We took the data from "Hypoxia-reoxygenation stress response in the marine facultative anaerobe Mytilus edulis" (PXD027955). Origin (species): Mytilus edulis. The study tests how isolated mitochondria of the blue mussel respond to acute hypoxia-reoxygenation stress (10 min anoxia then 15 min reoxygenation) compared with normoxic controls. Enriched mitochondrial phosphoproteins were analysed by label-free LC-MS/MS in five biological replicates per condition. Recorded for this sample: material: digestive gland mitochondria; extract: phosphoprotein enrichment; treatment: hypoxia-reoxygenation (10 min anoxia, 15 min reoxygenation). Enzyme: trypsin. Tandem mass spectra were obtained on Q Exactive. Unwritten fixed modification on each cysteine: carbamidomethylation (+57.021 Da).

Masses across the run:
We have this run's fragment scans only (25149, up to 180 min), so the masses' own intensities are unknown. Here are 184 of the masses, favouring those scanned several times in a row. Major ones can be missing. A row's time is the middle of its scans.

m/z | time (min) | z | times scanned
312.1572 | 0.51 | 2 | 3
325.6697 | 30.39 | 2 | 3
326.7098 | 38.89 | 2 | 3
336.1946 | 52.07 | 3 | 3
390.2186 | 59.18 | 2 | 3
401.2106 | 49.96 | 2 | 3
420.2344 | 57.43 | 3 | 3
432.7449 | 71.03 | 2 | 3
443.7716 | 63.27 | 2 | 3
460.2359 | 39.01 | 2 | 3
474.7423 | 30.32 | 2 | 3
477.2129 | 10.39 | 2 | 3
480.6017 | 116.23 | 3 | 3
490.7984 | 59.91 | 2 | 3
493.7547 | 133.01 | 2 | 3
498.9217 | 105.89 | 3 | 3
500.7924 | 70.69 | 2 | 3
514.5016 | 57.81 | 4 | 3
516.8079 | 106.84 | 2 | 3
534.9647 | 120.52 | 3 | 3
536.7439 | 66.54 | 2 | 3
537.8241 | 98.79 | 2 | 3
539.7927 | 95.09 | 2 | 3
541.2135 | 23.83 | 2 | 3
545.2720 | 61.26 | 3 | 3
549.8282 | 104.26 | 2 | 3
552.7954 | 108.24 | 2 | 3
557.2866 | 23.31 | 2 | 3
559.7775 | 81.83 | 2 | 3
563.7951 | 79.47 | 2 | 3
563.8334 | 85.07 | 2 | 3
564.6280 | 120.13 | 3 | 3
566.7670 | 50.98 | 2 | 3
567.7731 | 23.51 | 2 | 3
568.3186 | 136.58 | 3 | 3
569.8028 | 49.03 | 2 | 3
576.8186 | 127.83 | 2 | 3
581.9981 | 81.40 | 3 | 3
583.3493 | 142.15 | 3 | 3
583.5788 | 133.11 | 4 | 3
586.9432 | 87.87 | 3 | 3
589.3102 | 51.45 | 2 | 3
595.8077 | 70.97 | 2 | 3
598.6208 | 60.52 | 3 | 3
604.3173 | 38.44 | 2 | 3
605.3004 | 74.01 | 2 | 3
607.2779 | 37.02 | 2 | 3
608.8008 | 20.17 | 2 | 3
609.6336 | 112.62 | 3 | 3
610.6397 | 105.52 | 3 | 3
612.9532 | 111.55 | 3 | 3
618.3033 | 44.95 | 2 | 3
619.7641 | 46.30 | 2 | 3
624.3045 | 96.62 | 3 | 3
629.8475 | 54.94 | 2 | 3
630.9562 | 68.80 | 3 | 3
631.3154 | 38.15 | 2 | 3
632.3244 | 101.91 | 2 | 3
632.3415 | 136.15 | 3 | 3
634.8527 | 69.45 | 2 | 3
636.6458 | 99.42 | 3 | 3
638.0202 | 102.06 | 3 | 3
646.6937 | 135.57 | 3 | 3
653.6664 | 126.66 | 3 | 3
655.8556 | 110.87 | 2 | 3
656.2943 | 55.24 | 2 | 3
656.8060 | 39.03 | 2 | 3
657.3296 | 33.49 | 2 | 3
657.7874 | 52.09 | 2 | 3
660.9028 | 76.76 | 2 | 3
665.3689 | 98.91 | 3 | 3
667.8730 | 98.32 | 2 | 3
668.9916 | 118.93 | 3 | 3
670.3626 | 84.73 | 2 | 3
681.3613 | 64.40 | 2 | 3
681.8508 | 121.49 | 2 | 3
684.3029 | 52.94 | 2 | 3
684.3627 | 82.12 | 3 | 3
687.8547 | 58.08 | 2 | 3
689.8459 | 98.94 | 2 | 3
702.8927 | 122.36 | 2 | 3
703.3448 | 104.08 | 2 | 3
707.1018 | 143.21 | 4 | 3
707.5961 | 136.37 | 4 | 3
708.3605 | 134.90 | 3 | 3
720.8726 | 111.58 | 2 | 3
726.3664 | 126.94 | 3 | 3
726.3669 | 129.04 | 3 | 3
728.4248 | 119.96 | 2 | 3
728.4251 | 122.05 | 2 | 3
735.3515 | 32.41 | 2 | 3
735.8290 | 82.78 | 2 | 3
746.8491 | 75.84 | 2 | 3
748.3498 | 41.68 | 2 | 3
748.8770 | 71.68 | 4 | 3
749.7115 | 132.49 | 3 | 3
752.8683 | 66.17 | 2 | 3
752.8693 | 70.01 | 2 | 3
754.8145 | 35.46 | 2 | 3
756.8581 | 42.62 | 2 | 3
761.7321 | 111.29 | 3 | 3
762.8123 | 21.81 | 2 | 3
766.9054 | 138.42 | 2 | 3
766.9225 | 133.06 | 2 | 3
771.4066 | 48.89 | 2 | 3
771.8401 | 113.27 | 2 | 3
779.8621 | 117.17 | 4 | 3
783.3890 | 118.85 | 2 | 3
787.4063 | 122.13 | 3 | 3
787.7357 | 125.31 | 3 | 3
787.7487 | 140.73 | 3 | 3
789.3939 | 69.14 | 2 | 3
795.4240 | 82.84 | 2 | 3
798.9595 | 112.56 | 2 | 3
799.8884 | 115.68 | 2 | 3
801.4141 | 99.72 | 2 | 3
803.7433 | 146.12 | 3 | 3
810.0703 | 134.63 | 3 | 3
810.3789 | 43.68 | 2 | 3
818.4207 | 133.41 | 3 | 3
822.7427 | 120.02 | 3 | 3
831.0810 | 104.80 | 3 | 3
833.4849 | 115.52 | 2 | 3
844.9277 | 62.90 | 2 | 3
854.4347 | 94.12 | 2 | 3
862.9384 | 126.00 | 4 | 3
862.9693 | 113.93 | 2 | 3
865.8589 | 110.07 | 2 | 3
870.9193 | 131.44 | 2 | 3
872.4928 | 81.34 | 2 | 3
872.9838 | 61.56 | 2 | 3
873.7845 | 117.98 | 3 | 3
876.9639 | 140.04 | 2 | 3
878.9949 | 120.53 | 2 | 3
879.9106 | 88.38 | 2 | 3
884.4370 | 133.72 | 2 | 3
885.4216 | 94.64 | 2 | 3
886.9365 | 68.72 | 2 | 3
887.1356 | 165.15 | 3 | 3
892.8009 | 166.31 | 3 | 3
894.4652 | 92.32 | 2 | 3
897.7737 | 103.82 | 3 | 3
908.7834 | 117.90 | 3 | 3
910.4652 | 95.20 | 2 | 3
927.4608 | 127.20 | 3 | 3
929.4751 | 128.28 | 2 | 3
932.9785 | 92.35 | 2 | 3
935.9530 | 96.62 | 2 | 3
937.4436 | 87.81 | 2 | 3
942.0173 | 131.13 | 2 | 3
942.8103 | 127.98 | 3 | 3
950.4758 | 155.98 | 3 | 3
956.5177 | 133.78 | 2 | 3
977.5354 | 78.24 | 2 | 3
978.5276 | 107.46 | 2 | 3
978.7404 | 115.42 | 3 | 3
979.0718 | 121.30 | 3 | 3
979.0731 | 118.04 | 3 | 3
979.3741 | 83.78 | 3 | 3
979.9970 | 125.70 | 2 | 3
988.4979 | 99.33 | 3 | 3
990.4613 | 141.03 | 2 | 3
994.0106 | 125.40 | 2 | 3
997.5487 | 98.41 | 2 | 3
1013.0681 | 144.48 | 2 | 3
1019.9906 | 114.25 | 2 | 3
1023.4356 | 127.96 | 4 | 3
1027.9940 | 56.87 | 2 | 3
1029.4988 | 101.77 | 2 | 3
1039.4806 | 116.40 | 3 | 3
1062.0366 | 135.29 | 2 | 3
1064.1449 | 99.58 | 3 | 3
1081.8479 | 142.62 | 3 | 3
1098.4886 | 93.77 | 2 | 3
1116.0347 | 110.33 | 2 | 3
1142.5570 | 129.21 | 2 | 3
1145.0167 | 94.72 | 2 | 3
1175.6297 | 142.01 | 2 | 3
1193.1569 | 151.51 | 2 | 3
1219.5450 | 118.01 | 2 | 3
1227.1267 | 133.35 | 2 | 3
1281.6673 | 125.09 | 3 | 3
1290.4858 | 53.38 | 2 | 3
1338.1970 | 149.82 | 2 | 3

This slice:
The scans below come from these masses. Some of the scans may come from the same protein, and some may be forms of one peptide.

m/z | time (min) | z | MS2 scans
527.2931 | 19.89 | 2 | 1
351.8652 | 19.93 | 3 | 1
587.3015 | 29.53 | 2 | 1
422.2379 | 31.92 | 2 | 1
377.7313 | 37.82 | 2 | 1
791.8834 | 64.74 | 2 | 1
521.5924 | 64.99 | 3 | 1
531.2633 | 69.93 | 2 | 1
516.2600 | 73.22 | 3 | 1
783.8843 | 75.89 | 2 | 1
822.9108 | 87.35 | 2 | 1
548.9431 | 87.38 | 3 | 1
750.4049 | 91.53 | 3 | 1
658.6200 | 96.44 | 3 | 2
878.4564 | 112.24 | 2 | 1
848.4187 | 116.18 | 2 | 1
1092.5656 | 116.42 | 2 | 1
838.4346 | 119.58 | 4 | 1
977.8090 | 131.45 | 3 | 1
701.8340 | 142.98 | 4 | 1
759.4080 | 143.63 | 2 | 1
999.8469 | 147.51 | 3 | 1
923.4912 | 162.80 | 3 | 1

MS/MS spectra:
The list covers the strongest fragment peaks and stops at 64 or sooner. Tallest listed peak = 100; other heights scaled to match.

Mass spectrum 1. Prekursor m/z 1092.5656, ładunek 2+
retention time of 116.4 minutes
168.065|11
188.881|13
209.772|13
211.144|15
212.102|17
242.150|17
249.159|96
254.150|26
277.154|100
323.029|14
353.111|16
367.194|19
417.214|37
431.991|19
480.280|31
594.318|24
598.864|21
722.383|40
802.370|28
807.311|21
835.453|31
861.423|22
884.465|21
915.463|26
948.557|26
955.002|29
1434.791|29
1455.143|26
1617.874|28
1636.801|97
Rank 1: YIASLSDDENKLIQNLGYK (prob. 0.90)
From: GNPAT (MEDL_4526, A0A8S3Q2U0)
Fragment annotation: 242.150 -> internal IQ; 249.159 -> a2; 277.154 -> b2; 367.194 -> y3; 417.214 -> b4-H2O; 480.280 -> y4; 594.318 -> y5; 722.383 -> y6; 835.453 -> y7; 948.557 -> y8; 1636.801 -> y14

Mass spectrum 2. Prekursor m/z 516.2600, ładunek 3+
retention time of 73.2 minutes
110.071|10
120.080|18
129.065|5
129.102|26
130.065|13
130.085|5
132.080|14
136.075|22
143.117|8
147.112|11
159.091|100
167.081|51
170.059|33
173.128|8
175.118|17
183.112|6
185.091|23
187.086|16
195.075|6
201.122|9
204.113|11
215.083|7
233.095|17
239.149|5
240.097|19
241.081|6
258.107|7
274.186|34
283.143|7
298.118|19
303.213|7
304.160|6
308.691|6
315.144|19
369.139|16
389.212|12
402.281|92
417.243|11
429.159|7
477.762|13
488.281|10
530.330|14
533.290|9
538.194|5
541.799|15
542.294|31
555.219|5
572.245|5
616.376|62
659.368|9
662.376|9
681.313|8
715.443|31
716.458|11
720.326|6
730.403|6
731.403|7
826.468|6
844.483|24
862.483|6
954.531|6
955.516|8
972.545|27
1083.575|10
Rank 1: EMWQQEVVDVRK (prob. 0.99)
From: phosphoenolpyruvate carboxykinase (GTP) (MEDL_62346, A0A8S3VAP4)
Fragment annotation: 129.102 -> y1-H2O; 130.085 -> y1-NH3; 147.112 -> y1; 159.091 -> imm. W; 233.095 -> a2; 240.097 -> internal QE-H2O; 258.107 -> internal QE; 303.213 -> y2; 308.691 -> y5++; 315.144 -> internal WQ; 402.281 -> y3; 429.159 -> b3-H2O; 541.799 -> y9-H2O++; 542.294 -> y9-NH3++; 572.245 -> internal WQQE; 616.376 -> y5; 715.443 -> y6; 826.468 -> y7-H2O; 844.483 -> y7; 954.531 -> y8-H2O; 955.516 -> y8-NH3; 972.545 -> y8; 1083.575 -> y9-NH3
Further peaks fit a co-eluting peptide: DKKLEEAAELIER [z=3] - 175.118 -> y1; 304.160 -> y2; 417.243 -> y3; 530.330 -> y4; 659.368 -> y5; 730.403 -> y6

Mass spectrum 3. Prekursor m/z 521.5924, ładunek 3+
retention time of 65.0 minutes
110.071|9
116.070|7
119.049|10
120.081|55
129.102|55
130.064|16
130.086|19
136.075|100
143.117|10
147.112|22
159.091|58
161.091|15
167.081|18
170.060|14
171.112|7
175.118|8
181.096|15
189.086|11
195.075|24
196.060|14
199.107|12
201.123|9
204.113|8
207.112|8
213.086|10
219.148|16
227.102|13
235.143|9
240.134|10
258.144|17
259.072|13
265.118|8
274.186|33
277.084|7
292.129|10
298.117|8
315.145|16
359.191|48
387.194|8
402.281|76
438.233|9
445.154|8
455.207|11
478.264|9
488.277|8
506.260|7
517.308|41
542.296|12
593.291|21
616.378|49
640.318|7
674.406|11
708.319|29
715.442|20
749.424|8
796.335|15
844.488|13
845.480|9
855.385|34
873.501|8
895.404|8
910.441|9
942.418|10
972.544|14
Relative to scan 2, this peptide measures about 16.00 Da heavier. The peaks in common include that scan's y1, y3, y5, y6, y7 and y8.
Rank 1: EM(+15.99)WQQEVVDVRK (prob. 0.99)
From: phosphoenolpyruvate carboxykinase (GTP) (MEDL_62346, A0A8S3VAP4)
Fragment annotation: 129.102 -> y1-H2O; 130.086 -> y1-NH3; 147.112 -> y1; 159.091 -> imm. W; 213.086 -> b2-CH4SO; 259.072 -> b2-H2O; 277.084 -> b2; 402.281 -> y3; 445.154 -> b3-H2O; 478.264 -> y8-NH3++; 517.308 -> y4; 542.296 -> y9-NH3++; 616.378 -> y5; 715.442 -> y6; 844.488 -> y7; 972.544 -> y8

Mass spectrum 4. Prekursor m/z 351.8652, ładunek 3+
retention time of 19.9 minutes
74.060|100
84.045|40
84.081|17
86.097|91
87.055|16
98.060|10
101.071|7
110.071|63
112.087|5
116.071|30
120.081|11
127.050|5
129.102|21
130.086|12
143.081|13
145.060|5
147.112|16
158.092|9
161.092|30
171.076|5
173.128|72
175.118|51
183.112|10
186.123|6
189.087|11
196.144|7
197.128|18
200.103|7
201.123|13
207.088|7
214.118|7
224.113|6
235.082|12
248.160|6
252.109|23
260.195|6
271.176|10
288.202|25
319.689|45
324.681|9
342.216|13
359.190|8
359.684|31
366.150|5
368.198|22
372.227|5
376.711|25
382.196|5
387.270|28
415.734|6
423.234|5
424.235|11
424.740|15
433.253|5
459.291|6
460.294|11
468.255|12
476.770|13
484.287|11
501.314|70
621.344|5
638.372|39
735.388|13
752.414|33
Rank 1: TSLNHNVIR (prob. 0.99)
From: Uncharacterized protein (MEDL_18151, A0A8S3R3D8)
Fragment annotation: 74.060 -> a1; 86.097 -> imm. L/I; 87.055 -> imm. N; 110.071 -> imm. H; 112.087 -> imm. R-NH3; 158.092 -> y1-NH3; 161.092 -> a2; 171.076 -> b2-H2O; 173.128 -> internal SL-CO; 175.118 -> y1; 183.112 -> internal SL-H2O; 186.123 -> internal NV-CO; 189.087 -> b2; 201.123 -> internal SL; 214.118 -> internal NV; 224.113 -> internal NH-CO; 252.109 -> internal NH; 271.176 -> y2-NH3; 288.202 -> y2; 319.689 -> y5++; 366.150 -> internal NHN; 368.198 -> y6-NH3++; 376.711 -> y6++; 387.270 -> y3; 424.740 -> y7-NH3++; 433.253 -> y7++; 468.255 -> y8-NH3++; 476.770 -> y8++; 484.287 -> y4-NH3; 501.314 -> y4; 621.344 -> y5-NH3; 638.372 -> y5; 735.388 -> y6-NH3; 752.414 -> y6

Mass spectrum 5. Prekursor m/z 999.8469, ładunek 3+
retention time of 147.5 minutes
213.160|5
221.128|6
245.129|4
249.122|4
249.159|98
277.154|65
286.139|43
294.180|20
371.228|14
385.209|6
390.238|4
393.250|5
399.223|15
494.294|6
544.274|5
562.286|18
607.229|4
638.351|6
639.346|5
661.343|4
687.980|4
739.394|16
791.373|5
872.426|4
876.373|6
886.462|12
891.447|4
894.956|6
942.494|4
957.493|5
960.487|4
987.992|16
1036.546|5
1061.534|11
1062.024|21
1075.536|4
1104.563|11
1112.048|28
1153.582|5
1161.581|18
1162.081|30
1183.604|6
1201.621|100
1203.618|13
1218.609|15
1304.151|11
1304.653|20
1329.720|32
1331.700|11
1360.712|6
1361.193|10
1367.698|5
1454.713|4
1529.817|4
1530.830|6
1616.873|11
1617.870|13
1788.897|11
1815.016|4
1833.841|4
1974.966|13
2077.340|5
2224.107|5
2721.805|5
Rank 1: YLLGDIVTFGEGDSSIKPFAFTGSTVFK selected as M+1 (prob. 0.99)
From: Uncharacterized protein (MEDL_18151, A0A8S3R3D8)
Fragment annotation: 213.160 -> internal IV; 221.128 -> internal TF-CO; 245.129 -> internal PF; 249.122 -> internal TF; 249.159 -> a2; 277.154 -> b2; 286.139 -> internal LGD; 294.180 -> y2; 385.209 -> internal GDIV; 390.238 -> b3; 393.250 -> y3; 399.223 -> internal LLGD; 494.294 -> y4; 544.274 -> b5-H2O; 562.286 -> b5; 638.351 -> y6; 739.394 -> y7; 886.462 -> y8; 894.956 -> y17++; 957.493 -> y9; 987.992 -> y19++; 1061.534 -> y20++; 1104.563 -> y10; 1112.048 -> y21++; 1161.581 -> y22++; 1162.081 -> y22++ M+1; 1183.604 -> y11-H2O; 1201.621 -> y11; 1304.151 -> y25++; 1304.653 -> y25++ M+1; 1329.720 -> y12; 1360.712 -> y26++; 1529.817 -> y14; 1530.830 -> y14 M+1; 1616.873 -> y15; 1617.870 -> y15 M+1; 1788.897 -> y17; 1974.966 -> y19

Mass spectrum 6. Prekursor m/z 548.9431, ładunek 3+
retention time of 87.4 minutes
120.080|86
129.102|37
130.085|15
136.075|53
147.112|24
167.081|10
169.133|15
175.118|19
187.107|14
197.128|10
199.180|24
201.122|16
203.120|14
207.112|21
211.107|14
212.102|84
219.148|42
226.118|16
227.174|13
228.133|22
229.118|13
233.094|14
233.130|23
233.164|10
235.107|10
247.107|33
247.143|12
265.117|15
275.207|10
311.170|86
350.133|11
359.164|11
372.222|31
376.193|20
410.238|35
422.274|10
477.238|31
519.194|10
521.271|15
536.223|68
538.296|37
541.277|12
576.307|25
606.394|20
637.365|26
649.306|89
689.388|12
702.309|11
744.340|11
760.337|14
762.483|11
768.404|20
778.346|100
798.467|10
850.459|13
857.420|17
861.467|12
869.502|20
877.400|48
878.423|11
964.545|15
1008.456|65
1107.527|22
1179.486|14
Rank 1: VQPNVVMVELCNSR (prob. 0.99)
From: TraB domain-containing protein (MEDL_27325, A0A8S3RWN0)
Fragment annotation: 175.118 -> y1; 211.107 -> b2-NH3; 228.133 -> b2; 311.170 -> internal PNV; 359.164 -> y3-NH3; 376.193 -> y3; 410.238 -> internal PNVV; 519.194 -> y4-NH3; 521.271 -> b5-NH3; 536.223 -> y4; 538.296 -> b5; 541.277 -> internal PNVVM; 637.365 -> b6; 649.306 -> y5; 760.337 -> y6-H2O; 768.404 -> b7; 778.346 -> y6; 1008.456 -> y8; 1107.527 -> y9

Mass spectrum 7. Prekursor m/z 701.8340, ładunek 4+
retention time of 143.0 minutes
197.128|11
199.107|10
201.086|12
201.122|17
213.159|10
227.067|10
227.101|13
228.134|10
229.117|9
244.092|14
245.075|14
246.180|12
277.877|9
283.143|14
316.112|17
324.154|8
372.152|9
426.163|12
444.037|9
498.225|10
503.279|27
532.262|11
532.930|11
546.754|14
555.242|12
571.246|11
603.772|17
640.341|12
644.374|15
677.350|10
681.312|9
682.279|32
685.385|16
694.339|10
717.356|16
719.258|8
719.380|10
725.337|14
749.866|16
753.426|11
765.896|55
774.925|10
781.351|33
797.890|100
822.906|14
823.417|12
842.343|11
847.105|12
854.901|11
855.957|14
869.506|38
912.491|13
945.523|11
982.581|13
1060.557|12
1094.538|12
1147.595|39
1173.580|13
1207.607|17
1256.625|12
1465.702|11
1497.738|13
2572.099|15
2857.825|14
Rank 1: YFDQQVAEDLPPEIM(+15.99)EELHNLEK selected as M+1 (prob. 0.90)
From: phosphoenolpyruvate carboxykinase (GTP) (MEDL_62346, A0A8S3VAP4)
Fragment annotation: 283.143 -> a2; 316.112 -> internal AED; 324.154 -> internal PPE; 372.152 -> internal DQQ; 426.163 -> b3; 503.279 -> y4; 532.262 -> y13+++; 640.341 -> y5; 682.279 -> b5; 753.426 -> y6; 781.351 -> b6; 797.890 -> y13++; 1094.538 -> y9-CH4SO; 1497.738 -> y12

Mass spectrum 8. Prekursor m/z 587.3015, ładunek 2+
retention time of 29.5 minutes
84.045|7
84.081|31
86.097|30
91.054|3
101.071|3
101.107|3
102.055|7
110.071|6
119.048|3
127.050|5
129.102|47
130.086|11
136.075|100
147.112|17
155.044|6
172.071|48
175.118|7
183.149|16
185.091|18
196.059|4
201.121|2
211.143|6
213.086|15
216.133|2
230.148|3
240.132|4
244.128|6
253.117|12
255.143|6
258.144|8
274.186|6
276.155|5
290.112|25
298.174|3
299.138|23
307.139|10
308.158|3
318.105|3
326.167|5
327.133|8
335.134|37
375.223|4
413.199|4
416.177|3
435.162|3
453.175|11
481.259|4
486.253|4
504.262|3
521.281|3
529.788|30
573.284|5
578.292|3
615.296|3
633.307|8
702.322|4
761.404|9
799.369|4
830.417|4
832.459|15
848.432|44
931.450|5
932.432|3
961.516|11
Rank 1: DPISKEEVEK (prob. 0.99)
From: TraB domain-containing protein (MEDL_27325, A0A8S3RWN0)
Fragment annotation: 84.045 -> imm. E-H2O; 84.081 -> imm. K-NH3; 86.097 -> imm. L/I; 101.107 -> imm. K; 102.055 -> imm. E; 129.102 -> y1-H2O; 130.086 -> y1-NH3; 147.112 -> y1; 185.091 -> a2; 213.086 -> b2; 258.144 -> y2-H2O; 276.155 -> y2; 298.174 -> a3; 308.158 -> b3-H2O; 326.167 -> b3; 375.223 -> y3; 413.199 -> b4; 481.259 -> y8++; 486.253 -> y4-H2O; 504.262 -> y4; 521.281 -> y9-NH3++; 529.788 -> y9++; 578.292 -> precursor-H2O++; 615.296 -> y5-H2O; 633.307 -> y5; 761.404 -> y6; 799.369 -> b7; 830.417 -> y7-H2O; 848.432 -> y7; 961.516 -> y8

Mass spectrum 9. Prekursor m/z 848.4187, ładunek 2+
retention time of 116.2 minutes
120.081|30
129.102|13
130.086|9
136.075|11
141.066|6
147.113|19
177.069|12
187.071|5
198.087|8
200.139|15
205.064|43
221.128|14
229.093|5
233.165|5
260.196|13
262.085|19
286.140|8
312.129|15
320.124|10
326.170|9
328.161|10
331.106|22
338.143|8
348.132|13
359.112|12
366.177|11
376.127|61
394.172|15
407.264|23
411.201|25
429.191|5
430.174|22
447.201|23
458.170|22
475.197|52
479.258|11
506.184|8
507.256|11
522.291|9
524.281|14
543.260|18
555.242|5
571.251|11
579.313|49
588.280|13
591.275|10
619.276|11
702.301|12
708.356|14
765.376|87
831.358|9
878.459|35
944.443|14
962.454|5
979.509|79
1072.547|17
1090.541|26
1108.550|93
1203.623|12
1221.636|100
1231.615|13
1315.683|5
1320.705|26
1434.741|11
Rank 1: M(+15.99)GGNVLETLGEGDFIK (prob. 0.99)
From: phosphoenolpyruvate carboxykinase (GTP) (MEDL_62346, A0A8S3VAP4)
Fragment annotation: 120.081 -> imm. F; 129.102 -> y1-H2O; 130.086 -> y1-NH3; 141.066 -> b2-CH4SO; 147.113 -> y1; 177.069 -> a2; 187.071 -> internal GE; 198.087 -> b3-CH4SO; 205.064 -> b2; 229.093 -> internal GGN; 260.196 -> y2; 262.085 -> b3; 312.129 -> b4-CH4SO; 320.124 -> internal GDF; 328.161 -> internal GGNV; 348.132 -> a4; 376.127 -> b4; 407.264 -> y3; 411.201 -> b5-CH4SO; 447.201 -> a5; 458.170 -> b5-NH3; 475.197 -> b5; 522.291 -> y4; 524.281 -> b6-CH4SO; 571.251 -> b6-NH3; 579.313 -> y5; 588.280 -> b6; 708.356 -> y6; 765.376 -> y7; 878.459 -> y8; 979.509 -> y9; 1090.541 -> y10-H2O; 1108.550 -> y10; 1203.623 -> y11-H2O; 1221.636 -> y11; 1320.705 -> y12; 1434.741 -> y13

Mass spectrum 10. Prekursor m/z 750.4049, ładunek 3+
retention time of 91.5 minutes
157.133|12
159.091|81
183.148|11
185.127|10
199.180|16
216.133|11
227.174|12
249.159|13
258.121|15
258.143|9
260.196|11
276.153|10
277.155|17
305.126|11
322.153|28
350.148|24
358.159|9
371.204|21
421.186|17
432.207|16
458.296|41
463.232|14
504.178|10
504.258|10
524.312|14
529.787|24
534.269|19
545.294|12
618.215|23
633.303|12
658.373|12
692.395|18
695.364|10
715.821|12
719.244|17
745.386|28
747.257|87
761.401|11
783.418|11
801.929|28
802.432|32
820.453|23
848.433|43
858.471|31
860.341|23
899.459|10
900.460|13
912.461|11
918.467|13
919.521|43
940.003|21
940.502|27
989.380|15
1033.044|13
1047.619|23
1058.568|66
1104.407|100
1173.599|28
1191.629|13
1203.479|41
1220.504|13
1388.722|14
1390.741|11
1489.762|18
Against scan 8, this peptide measures about 1075.60 Da heavier. Shared peaks include scan 8's y2, y5, y6, y7 and y9++.
Rank 1: LAWYLITSKDPISKEEVEK (prob. 0.99)
From: TraB domain-containing protein (MEDL_27325, A0A8S3RWN0)
Fragment annotation: 157.133 -> a2; 159.091 -> imm. W; 185.127 -> b2; 258.143 -> y2-H2O; 276.153 -> y2; 358.159 -> internal EEV; 371.204 -> b3; 421.186 -> internal AWY; 432.207 -> internal TSKD; 463.232 -> internal WYL; 529.787 -> y9++; 534.269 -> b4; 633.303 -> y5; 745.386 -> y13++; 761.401 -> y6; 801.929 -> y14++; 802.432 -> y14++ M+1; 848.433 -> y7; 858.471 -> y15++; 940.003 -> y16++; 940.502 -> y16++ M+1; 1033.044 -> y17++; 1058.568 -> y9; 1173.599 -> y10; 1191.629 -> b10; 1388.722 -> y12; 1489.762 -> y13

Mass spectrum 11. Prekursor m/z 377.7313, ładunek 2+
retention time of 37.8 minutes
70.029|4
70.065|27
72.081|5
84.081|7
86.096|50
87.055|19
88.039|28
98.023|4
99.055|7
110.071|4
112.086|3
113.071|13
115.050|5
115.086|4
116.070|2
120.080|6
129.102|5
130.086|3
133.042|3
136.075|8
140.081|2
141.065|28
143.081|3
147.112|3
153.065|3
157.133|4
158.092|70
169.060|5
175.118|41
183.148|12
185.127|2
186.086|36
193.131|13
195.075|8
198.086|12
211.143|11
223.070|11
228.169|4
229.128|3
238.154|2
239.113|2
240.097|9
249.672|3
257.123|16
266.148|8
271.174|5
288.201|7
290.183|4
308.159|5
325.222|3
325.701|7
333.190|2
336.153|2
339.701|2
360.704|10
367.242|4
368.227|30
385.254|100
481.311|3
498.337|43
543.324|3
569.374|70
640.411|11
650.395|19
Rank 1: NAALPLR (prob. 0.99)
From: TraB domain-containing protein (MEDL_27325, A0A8S3RWN0)
Fragment annotation: 70.065 -> imm. P; 86.096 -> imm. L/I; 87.055 -> a1; 112.086 -> imm. R-NH3; 115.086 -> internal AA-CO; 143.081 -> internal AA; 157.133 -> internal AL-CO; 158.092 -> a2; 169.060 -> b2-NH3; 175.118 -> y1; 183.148 -> internal LP-CO; 185.127 -> internal AL; 186.086 -> b2; 211.143 -> internal LP; 229.128 -> a3; 239.113 -> b3-H2O; 240.097 -> b3-NH3; 249.672 -> y4++; 257.123 -> b3; 271.174 -> y2-NH3; 288.201 -> y2; 367.242 -> y3-H2O; 368.227 -> y3-NH3; 385.254 -> y3; 481.311 -> y4-NH3; 498.337 -> y4; 569.374 -> y5; 640.411 -> y6

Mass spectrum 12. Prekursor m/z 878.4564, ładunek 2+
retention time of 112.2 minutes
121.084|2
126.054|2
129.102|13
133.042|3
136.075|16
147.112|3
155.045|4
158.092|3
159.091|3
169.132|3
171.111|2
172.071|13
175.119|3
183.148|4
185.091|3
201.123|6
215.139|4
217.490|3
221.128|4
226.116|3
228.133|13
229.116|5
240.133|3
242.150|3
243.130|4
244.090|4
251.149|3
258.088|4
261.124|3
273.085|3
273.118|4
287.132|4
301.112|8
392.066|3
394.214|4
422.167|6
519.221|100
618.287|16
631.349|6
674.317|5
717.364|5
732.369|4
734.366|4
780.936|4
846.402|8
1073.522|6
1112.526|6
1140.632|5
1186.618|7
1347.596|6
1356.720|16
Rank 1: GNEVGLLNLEVVPCDK (prob. 0.90)
From: Kinesin-like KIF1-type domain-containing protein (MEDL_16480, A0A8S3R3X3)
Fragment annotation: 129.102 -> y1-H2O; 133.042 -> imm. C(cam); 147.112 -> y1; 155.045 -> b2-NH3; 171.111 -> internal GL; 172.071 -> b2; 201.123 -> internal EV-CO; 228.133 -> internal LN; 229.116 -> internal EV; 244.090 -> internal NE; 258.088 -> internal PC; 273.118 -> a3; 301.112 -> b3; 422.167 -> y3; 519.221 -> y4; 618.287 -> y5; 717.364 -> y6; 846.402 -> y7; 1073.522 -> y9; 1186.618 -> y10; 1356.720 -> y12

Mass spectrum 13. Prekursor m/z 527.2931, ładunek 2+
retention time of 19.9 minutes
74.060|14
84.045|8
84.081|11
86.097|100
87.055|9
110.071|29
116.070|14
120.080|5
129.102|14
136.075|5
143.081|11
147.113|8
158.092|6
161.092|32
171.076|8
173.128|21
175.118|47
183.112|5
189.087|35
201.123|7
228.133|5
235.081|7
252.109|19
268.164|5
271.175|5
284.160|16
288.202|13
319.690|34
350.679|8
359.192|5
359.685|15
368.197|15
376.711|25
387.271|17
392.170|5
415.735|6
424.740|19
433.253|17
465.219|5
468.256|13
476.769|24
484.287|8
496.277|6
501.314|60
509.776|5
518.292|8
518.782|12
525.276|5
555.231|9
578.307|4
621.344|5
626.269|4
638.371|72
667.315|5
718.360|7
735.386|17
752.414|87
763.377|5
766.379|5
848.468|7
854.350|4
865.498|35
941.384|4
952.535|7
The same neutral mass as scan 4, in a different charge state and at about the same time. Recurring here: that scan's y3, y4, y5, y5++, y6, y6++, y7++ and y8++.
Rank 1: TSLNHNVIR (prob. 0.99)
From: Uncharacterized protein (MEDL_18151, A0A8S3R3D8)
Fragment annotation: 74.060 -> a1; 86.097 -> imm. L/I; 87.055 -> imm. N; 110.071 -> imm. H; 158.092 -> y1-NH3; 161.092 -> a2; 171.076 -> b2-H2O; 173.128 -> internal SL-CO; 175.118 -> y1; 183.112 -> internal SL-H2O; 189.087 -> b2; 201.123 -> internal SL; 228.133 -> internal LN; 252.109 -> internal NH; 271.175 -> y2-NH3; 284.160 -> b3-H2O; 288.202 -> y2; 319.690 -> y5++; 368.197 -> y6-NH3++; 376.711 -> y6++; 387.271 -> y3; 424.740 -> y7-NH3++; 433.253 -> y7++; 465.219 -> internal NHNV; 468.256 -> y8-NH3++; 476.769 -> y8++; 484.287 -> y4-NH3; 501.314 -> y4; 518.292 -> precursor-H2O++; 518.782 -> precursor-NH3++; 621.344 -> y5-NH3; 638.371 -> y5; 667.315 -> b6; 735.386 -> y6-NH3; 752.414 -> y6; 766.379 -> b7; 848.468 -> y7-NH3; 865.498 -> y7; 952.535 -> y8

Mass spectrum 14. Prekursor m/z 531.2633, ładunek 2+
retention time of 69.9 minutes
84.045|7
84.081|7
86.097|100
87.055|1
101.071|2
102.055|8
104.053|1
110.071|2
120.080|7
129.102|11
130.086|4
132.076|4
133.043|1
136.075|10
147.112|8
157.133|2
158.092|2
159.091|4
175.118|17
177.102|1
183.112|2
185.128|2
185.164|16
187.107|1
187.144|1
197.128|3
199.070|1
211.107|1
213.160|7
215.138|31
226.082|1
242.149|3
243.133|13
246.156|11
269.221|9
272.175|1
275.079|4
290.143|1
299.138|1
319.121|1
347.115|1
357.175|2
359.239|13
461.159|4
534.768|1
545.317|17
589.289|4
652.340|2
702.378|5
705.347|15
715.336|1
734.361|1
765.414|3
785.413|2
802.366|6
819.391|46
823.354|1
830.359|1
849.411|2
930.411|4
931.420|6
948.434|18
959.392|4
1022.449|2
Rank 1: LENCWLAR (prob. 0.99)
From: phosphoenolpyruvate carboxykinase (GTP) (MEDL_62346, A0A8S3VAP4)
Fragment annotation: 84.045 -> imm. E-H2O; 86.097 -> imm. L/I; 87.055 -> imm. N; 102.055 -> imm. E; 133.043 -> imm. C(cam); 157.133 -> internal LA-CO; 158.092 -> y1-NH3; 159.091 -> imm. W; 175.118 -> y1; 185.128 -> internal LA; 215.138 -> a2; 243.133 -> b2; 246.156 -> y2; 275.079 -> internal NC; 319.121 -> internal CW-CO; 347.115 -> internal CW; 357.175 -> b3; 359.239 -> y3; 461.159 -> internal NCW; 545.317 -> y4; 705.347 -> y5; 802.366 -> y6-NH3; 819.391 -> y6; 948.434 -> y7

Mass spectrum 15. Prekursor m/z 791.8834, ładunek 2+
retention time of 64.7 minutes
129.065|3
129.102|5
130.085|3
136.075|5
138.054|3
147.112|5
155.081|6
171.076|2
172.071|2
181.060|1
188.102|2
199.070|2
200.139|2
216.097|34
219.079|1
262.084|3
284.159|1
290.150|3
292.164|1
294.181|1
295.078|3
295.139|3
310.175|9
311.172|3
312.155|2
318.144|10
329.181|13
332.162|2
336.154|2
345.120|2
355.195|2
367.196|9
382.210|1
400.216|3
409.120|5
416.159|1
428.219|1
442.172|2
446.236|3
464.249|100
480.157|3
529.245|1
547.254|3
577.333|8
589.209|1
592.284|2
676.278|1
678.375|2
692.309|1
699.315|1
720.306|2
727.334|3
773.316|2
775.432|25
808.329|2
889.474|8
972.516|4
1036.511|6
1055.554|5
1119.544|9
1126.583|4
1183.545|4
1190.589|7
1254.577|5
Rank 1: TNLAM(+15.99)M(+15.99)NPTLPGYK (prob. 0.99)
From: phosphoenolpyruvate carboxykinase (GTP) (MEDL_62346, A0A8S3VAP4)
Fragment annotation: 129.102 -> y1-H2O; 130.085 -> y1-NH3; 136.075 -> imm. Y; 147.112 -> y1; 155.081 -> internal PG; 188.102 -> a2; 199.070 -> b2-NH3; 216.097 -> b2; 219.079 -> internal AM(+15.99); 262.084 -> internal M(+15.99)N; 292.164 -> y2-H2O; 295.078 -> internal M(+15.99)M(+15.99); 310.175 -> y2; 311.172 -> b3-H2O; 312.155 -> b3-NH3; 318.144 -> internal PGY; 329.181 -> b3; 332.162 -> internal LAM(+15.99); 367.196 -> y3; 382.210 -> b4-H2O; 400.216 -> b4; 409.120 -> internal M(+15.99)M(+15.99)N; 446.236 -> y4-H2O; 464.249 -> y4; 480.157 -> internal AM(+15.99)M(+15.99)N; 529.245 -> b5-H2O; 547.254 -> b5; 577.333 -> y5; 676.278 -> b6-H2O; 678.375 -> y6; 775.432 -> y7; 808.329 -> b7; 889.474 -> y8; 972.516 -> y9-CH4SO; 1036.511 -> y9; 1119.544 -> y10-CH4SO; 1183.545 -> y10; 1190.589 -> y11-CH4SO; 1254.577 -> y11

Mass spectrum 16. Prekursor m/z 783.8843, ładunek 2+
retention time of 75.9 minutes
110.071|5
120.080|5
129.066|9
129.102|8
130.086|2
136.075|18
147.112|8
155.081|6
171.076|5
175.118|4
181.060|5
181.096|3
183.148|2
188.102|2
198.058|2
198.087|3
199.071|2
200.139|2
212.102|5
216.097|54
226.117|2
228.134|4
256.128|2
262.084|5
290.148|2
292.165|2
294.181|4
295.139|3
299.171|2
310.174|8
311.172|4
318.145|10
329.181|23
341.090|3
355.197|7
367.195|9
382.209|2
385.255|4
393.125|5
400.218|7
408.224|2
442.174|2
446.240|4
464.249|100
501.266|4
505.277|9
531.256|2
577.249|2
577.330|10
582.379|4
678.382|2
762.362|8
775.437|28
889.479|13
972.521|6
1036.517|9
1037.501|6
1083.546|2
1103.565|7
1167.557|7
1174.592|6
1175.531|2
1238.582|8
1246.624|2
Relative to scan 15, the neutral mass is about 16.00 Da lighter. The peaks in common include that scan's y2, y3, y4, y5, y6, y7, y8 and y9. Moved by the same mass: that scan's b5 to 531.256, y10 to 1167.557, y11 to 1238.582.
Rank 1: TNLAMM(+15.99)NPTLPGYK (prob. 0.99)
From: phosphoenolpyruvate carboxykinase (GTP) (MEDL_62346, A0A8S3VAP4)
Fragment annotation: 129.102 -> y1-H2O; 130.086 -> y1-NH3; 136.075 -> imm. Y; 147.112 -> y1; 155.081 -> internal PG; 188.102 -> a2; 198.087 -> b2-H2O; 199.071 -> b2-NH3; 200.139 -> internal NL-CO; 212.102 -> internal NP; 216.097 -> b2; 228.134 -> internal NL; 262.084 -> internal M(+15.99)N; 292.165 -> y2-H2O; 299.171 -> internal NLA; 310.174 -> y2; 311.172 -> b3-H2O; 318.145 -> internal PGY; 329.181 -> b3; 367.195 -> y3; 382.209 -> b4-H2O; 393.125 -> internal MM(+15.99)N; 400.218 -> b4; 446.240 -> y4-H2O; 464.249 -> y4; 531.256 -> b5; 577.330 -> y5; 678.382 -> y6; 775.437 -> y7; 889.479 -> y8; 1036.517 -> y9; 1167.557 -> y10; 1174.592 -> y11-CH4SO; 1238.582 -> y11

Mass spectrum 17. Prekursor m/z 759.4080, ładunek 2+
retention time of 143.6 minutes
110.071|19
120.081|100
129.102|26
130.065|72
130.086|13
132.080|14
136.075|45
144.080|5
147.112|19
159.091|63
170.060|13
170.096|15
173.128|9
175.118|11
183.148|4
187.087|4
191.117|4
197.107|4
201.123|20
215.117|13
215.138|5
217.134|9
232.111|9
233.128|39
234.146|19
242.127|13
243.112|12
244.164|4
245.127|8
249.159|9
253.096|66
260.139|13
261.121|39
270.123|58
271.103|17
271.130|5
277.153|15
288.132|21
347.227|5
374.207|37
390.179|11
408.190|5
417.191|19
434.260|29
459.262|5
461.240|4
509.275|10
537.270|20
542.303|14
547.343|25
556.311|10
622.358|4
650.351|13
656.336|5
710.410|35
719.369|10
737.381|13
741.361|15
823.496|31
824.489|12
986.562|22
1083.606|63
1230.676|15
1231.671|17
Rank 1: WTFPYLYLSLSK (prob. 0.99)
From: TraB domain-containing protein (MEDL_27325, A0A8S3RWN0)
Fragment annotation: 120.081 -> imm. F; 129.102 -> y1-H2O; 130.086 -> y1-NH3; 136.075 -> imm. Y; 147.112 -> y1; 159.091 -> imm. W; 173.128 -> internal LS-CO; 201.123 -> internal LS; 217.134 -> internal FP-CO; 233.128 -> internal PY-CO; 234.146 -> y2; 245.127 -> internal FP; 249.159 -> internal YL-CO; 260.139 -> a2; 261.121 -> internal PY; 270.123 -> b2-H2O; 277.153 -> internal YL; 288.132 -> b2; 347.227 -> y3; 374.207 -> internal PYL; 408.190 -> internal FPY; 417.191 -> b3-H2O; 434.260 -> y4; 537.270 -> internal PYLY; 542.303 -> y9++; 547.343 -> y5; 650.351 -> internal PYLYL; 710.410 -> y6; 737.381 -> internal PYLYLS; 823.496 -> y7; 986.562 -> y8; 1083.606 -> y9; 1230.676 -> y10; 1231.671 -> y10 M+1

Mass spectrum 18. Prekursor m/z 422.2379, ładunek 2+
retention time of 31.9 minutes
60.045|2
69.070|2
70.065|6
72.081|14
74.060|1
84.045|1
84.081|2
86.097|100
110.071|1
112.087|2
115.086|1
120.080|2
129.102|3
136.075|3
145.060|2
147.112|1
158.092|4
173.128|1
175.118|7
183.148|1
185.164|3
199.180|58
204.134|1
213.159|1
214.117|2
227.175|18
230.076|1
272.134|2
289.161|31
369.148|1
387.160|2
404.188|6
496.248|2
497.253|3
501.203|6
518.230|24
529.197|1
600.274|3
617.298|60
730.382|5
Rank 1: LIVNDGGR (prob. 0.99)
From: Uncharacterized protein (MEDL_18151, A0A8S3R3D8)
Fragment annotation: 72.081 -> imm. V; 86.097 -> imm. L/I; 112.087 -> imm. R-NH3; 158.092 -> y1-NH3; 175.118 -> y1; 185.164 -> internal IV-CO; 199.180 -> a2; 213.159 -> internal IV; 214.117 -> internal VN; 227.175 -> b2; 230.076 -> internal ND; 272.134 -> y3-NH3; 289.161 -> y3; 387.160 -> y4-NH3; 404.188 -> y4; 501.203 -> y5-NH3; 518.230 -> y5; 600.274 -> y6-NH3; 617.298 -> y6; 730.382 -> y7

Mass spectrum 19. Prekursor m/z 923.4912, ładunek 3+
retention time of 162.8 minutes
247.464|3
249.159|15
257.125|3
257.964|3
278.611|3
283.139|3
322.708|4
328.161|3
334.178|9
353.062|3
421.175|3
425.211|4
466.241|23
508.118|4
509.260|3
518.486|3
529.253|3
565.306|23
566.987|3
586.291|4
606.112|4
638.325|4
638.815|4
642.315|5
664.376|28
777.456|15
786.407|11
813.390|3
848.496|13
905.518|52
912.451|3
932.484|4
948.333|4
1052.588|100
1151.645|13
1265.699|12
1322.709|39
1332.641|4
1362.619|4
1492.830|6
Rank 1: not identified

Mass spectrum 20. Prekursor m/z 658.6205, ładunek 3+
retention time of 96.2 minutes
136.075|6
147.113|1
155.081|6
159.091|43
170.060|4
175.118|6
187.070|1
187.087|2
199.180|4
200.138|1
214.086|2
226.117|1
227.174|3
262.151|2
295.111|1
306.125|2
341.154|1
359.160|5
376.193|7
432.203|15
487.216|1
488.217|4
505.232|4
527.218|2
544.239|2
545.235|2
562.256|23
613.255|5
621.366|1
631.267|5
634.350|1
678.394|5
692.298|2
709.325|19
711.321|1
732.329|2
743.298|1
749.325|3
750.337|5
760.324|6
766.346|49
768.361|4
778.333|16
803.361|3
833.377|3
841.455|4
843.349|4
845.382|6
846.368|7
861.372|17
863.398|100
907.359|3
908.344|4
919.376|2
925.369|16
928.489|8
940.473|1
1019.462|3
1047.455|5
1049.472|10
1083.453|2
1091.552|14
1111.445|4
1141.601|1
Rank 1: KDDQGSFM(+15.99)WPGFGENSR (prob. 0.99)
From: phosphoenolpyruvate carboxykinase (GTP) (MEDL_62346, A0A8S3VAP4)
Fragment annotation: 155.081 -> internal PG; 159.091 -> imm. W; 175.118 -> y1; 187.070 -> internal GE; 226.117 -> b2-H2O; 262.151 -> y2; 295.111 -> internal FM(+15.99); 359.160 -> b3; 376.193 -> y3; 432.203 -> y8++; 487.216 -> b4; 505.232 -> y4; 544.239 -> b5; 545.235 -> y5-NH3; 562.256 -> y5; 613.255 -> b6-H2O; 631.267 -> b6; 692.298 -> y6-NH3; 709.325 -> y6; 749.325 -> y7-NH3; 750.337 -> a7; 760.324 -> b7-H2O; 766.346 -> y7; 778.333 -> b7; 845.382 -> y8-H2O; 846.368 -> y8-NH3; 861.372 -> b8-CH4SO; 863.398 -> y8; 907.359 -> b8-H2O; 908.344 -> b8-NH3; 925.369 -> b8; 1047.455 -> b9-CH4SO; 1049.472 -> y9; 1083.453 -> a9; 1111.445 -> b9

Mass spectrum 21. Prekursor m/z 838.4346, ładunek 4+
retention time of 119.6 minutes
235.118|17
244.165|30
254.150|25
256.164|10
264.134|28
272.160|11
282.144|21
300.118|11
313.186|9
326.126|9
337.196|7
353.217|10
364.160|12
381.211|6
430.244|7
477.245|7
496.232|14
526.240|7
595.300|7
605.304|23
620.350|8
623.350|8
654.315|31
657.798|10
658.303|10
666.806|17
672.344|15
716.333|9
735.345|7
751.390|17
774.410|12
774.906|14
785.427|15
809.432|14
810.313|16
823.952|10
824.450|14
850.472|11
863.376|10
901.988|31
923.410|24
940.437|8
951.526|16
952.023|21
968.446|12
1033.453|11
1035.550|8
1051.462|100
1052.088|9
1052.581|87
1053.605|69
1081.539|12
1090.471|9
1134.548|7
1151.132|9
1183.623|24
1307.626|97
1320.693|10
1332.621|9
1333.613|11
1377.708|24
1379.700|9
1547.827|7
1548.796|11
Rank 1: STEEPHELQPTTVVGVVGIGHMPGIIQNWPK (prob. 0.99)
From: TraB domain-containing protein (MEDL_27325, A0A8S3RWN0)
Fragment annotation: 235.118 -> internal PH; 244.165 -> y2; 256.164 -> internal VVG; 264.134 -> y4-NH3++; 300.118 -> b3-H2O; 313.186 -> internal GVVG; 326.126 -> internal GHM; 364.160 -> internal EPH; 430.244 -> y3; 477.245 -> internal PHEL; 526.240 -> b9++; 605.304 -> internal PHELQ; 623.350 -> internal PGIIQN; 666.806 -> b12-H2O++; 672.344 -> y5; 716.333 -> b13-H2O++; 774.410 -> y14++; 774.906 -> y14++ M+1; 785.427 -> y6; 810.313 -> b7; 823.952 -> y15++; 824.450 -> y15++ M+1; 901.988 -> y17++; 923.410 -> b8; 951.526 -> y18++; 952.023 -> y18++ M+1; 1033.453 -> b9-H2O; 1035.550 -> y9-NH3; 1051.462 -> b9; 1052.581 -> y9; 1183.623 -> y10; 1320.693 -> y11; 1332.621 -> b12-H2O; 1333.613 -> b12-NH3; 1377.708 -> y12; 1547.827 -> y14

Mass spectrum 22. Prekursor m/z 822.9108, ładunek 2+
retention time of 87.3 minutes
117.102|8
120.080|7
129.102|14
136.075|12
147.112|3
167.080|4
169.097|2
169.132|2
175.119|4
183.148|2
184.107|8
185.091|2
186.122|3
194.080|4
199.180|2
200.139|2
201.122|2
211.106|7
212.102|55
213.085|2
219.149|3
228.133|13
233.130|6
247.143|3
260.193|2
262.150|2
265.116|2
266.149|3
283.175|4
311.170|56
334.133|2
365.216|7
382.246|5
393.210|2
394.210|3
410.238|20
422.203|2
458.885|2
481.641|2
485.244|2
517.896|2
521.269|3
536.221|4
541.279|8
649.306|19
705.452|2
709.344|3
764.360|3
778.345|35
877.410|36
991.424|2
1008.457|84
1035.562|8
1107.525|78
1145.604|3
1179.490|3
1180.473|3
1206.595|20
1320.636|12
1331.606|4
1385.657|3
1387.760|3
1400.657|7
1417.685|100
The same neutral mass as scan 6, in a different charge state and at about the same time. Shared peaks include scan 6's b2, y1, y4, y5, y6, y8 and y9.
Rank 1: VQPNVVMVELCNSR (prob. 0.99)
From: TraB domain-containing protein (MEDL_27325, A0A8S3RWN0)
Fragment annotation: 175.119 -> y1; 184.107 -> internal PN-CO; 200.139 -> a2; 211.106 -> b2-NH3; 212.102 -> internal PN; 228.133 -> b2; 262.150 -> y2; 311.170 -> internal PNV; 410.238 -> internal PNVV; 422.203 -> b4-NH3; 521.269 -> b5-NH3; 536.221 -> y4; 541.279 -> internal PNVVM; 649.306 -> y5; 709.344 -> y12++; 764.360 -> y13-H2O++; 778.345 -> y6; 877.410 -> y7; 991.424 -> y8-NH3; 1008.457 -> y8; 1107.525 -> y9; 1206.595 -> y10; 1320.636 -> y11; 1400.657 -> y12-NH3; 1417.685 -> y12

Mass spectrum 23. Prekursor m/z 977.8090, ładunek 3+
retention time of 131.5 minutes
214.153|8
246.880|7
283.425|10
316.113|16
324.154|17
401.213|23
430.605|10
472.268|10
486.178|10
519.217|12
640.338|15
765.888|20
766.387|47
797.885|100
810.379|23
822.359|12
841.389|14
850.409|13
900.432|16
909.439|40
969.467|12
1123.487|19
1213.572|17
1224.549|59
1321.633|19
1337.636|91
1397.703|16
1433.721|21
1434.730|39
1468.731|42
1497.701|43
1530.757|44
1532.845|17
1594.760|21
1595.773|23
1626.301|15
Rank 1: KYFDQQVAEDLPPEIM(+15.99)EELHNLEK (prob. 0.90)
From: phosphoenolpyruvate carboxykinase (GTP) (MEDL_62346, A0A8S3VAP4)
Fragment annotation: 316.113 -> internal AED; 324.154 -> internal PPE; 519.217 -> internal FDQQ; 640.338 -> y5; 765.888 -> y13-CH4SO++; 766.387 -> b13++; 797.885 -> y13++; 810.379 -> b6; 909.439 -> b7; 1224.549 -> b10; 1337.636 -> b11; 1433.721 -> y12-CH4SO; 1497.701 -> y12; 1594.760 -> y13; 1595.773 -> y13 M+1

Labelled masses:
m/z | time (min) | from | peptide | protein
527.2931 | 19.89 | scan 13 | TSLNHNVIR | Uncharacterized protein (A0A8S3R3D8)
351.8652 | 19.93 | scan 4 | TSLNHNVIR | Uncharacterized protein (A0A8S3R3D8)
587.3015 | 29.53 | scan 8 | DPISKEEVEK | TraB domain-containing protein (A0A8S3RWN0)
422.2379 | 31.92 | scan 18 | LIVNDGGR | Uncharacterized protein (A0A8S3R3D8)
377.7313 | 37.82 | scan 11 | NAALPLR | TraB domain-containing protein (A0A8S3RWN0)
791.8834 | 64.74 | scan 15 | TNLAM(+15.99)M(+15.99)NPTLPGYK | phosphoenolpyruvate carboxykinase (GTP) (A0A8S3VAP4)
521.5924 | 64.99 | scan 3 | EM(+15.99)WQQEVVDVRK | phosphoenolpyruvate carboxykinase (GTP) (A0A8S3VAP4)
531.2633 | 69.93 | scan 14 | LENCWLAR | phosphoenolpyruvate carboxykinase (GTP) (A0A8S3VAP4)
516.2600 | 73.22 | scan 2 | EMWQQEVVDVRK | phosphoenolpyruvate carboxykinase (GTP) (A0A8S3VAP4)
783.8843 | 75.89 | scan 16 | TNLAMM(+15.99)NPTLPGYK | phosphoenolpyruvate carboxykinase (GTP) (A0A8S3VAP4)
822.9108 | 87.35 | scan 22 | VQPNVVMVELCNSR | TraB domain-containing protein (A0A8S3RWN0)
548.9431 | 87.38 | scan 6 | VQPNVVMVELCNSR | TraB domain-containing protein (A0A8S3RWN0)
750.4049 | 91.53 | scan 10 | LAWYLITSKDPISKEEVEK | TraB domain-containing protein (A0A8S3RWN0)
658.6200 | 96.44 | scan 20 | KDDQGSFM(+15.99)WPGFGENSR | phosphoenolpyruvate carboxykinase (GTP) (A0A8S3VAP4)
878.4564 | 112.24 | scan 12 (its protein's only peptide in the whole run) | GNEVGLLNLEVVPCDK | Kinesin-like KIF1-type domain-containing protein (A0A8S3R3X3) (rests on one peptide)
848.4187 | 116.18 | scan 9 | M(+15.99)GGNVLETLGEGDFIK | phosphoenolpyruvate carboxykinase (GTP) (A0A8S3VAP4)
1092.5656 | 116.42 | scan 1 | YIASLSDDENKLIQNLGYK | GNPAT (A0A8S3Q2U0)
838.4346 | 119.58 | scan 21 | STEEPHELQPTTVVGVVGIGHMPGIIQNWPK | TraB domain-containing protein (A0A8S3RWN0)
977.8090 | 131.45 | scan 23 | KYFDQQVAEDLPPEIM(+15.99)EELHNLEK | phosphoenolpyruvate carboxykinase (GTP) (A0A8S3VAP4)
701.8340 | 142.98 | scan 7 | YFDQQVAEDLPPEIM(+15.99)EELHNLEK selected as M+1 | phosphoenolpyruvate carboxykinase (GTP) (A0A8S3VAP4)
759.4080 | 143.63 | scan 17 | WTFPYLYLSLSK | TraB domain-containing protein (A0A8S3RWN0)
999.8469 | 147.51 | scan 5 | YLLGDIVTFGEGDSSIKPFAFTGSTVFK selected as M+1 | Uncharacterized protein (A0A8S3R3D8)
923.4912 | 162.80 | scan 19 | unassigned | -

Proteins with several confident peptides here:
- Scans 2, 3, 7, 9, 14, 15, 16, 20 and 23: 7 peptides of phosphoenolpyruvate carboxykinase (GTP) (MEDL_62346, A0A8S3VAP4). These scans cover residues 105-112, 210-225, 325-338, 554-570 and 619-653 of its 659 residues.
- Scans 4, 5, 13 and 18: 3 peptides of Uncharacterized protein (MEDL_18151, A0A8S3R3D8). These scans cover residues 72-79, 100-127 and 133-141 of its 199 residues.
- Scans 6, 8, 10, 11, 17, 21 and 22: 6 peptides of TraB domain-containing protein (MEDL_27325, A0A8S3RWN0). These scans cover residues 101-114, 215-233, 272-309 and 352-363 of its 363 residues.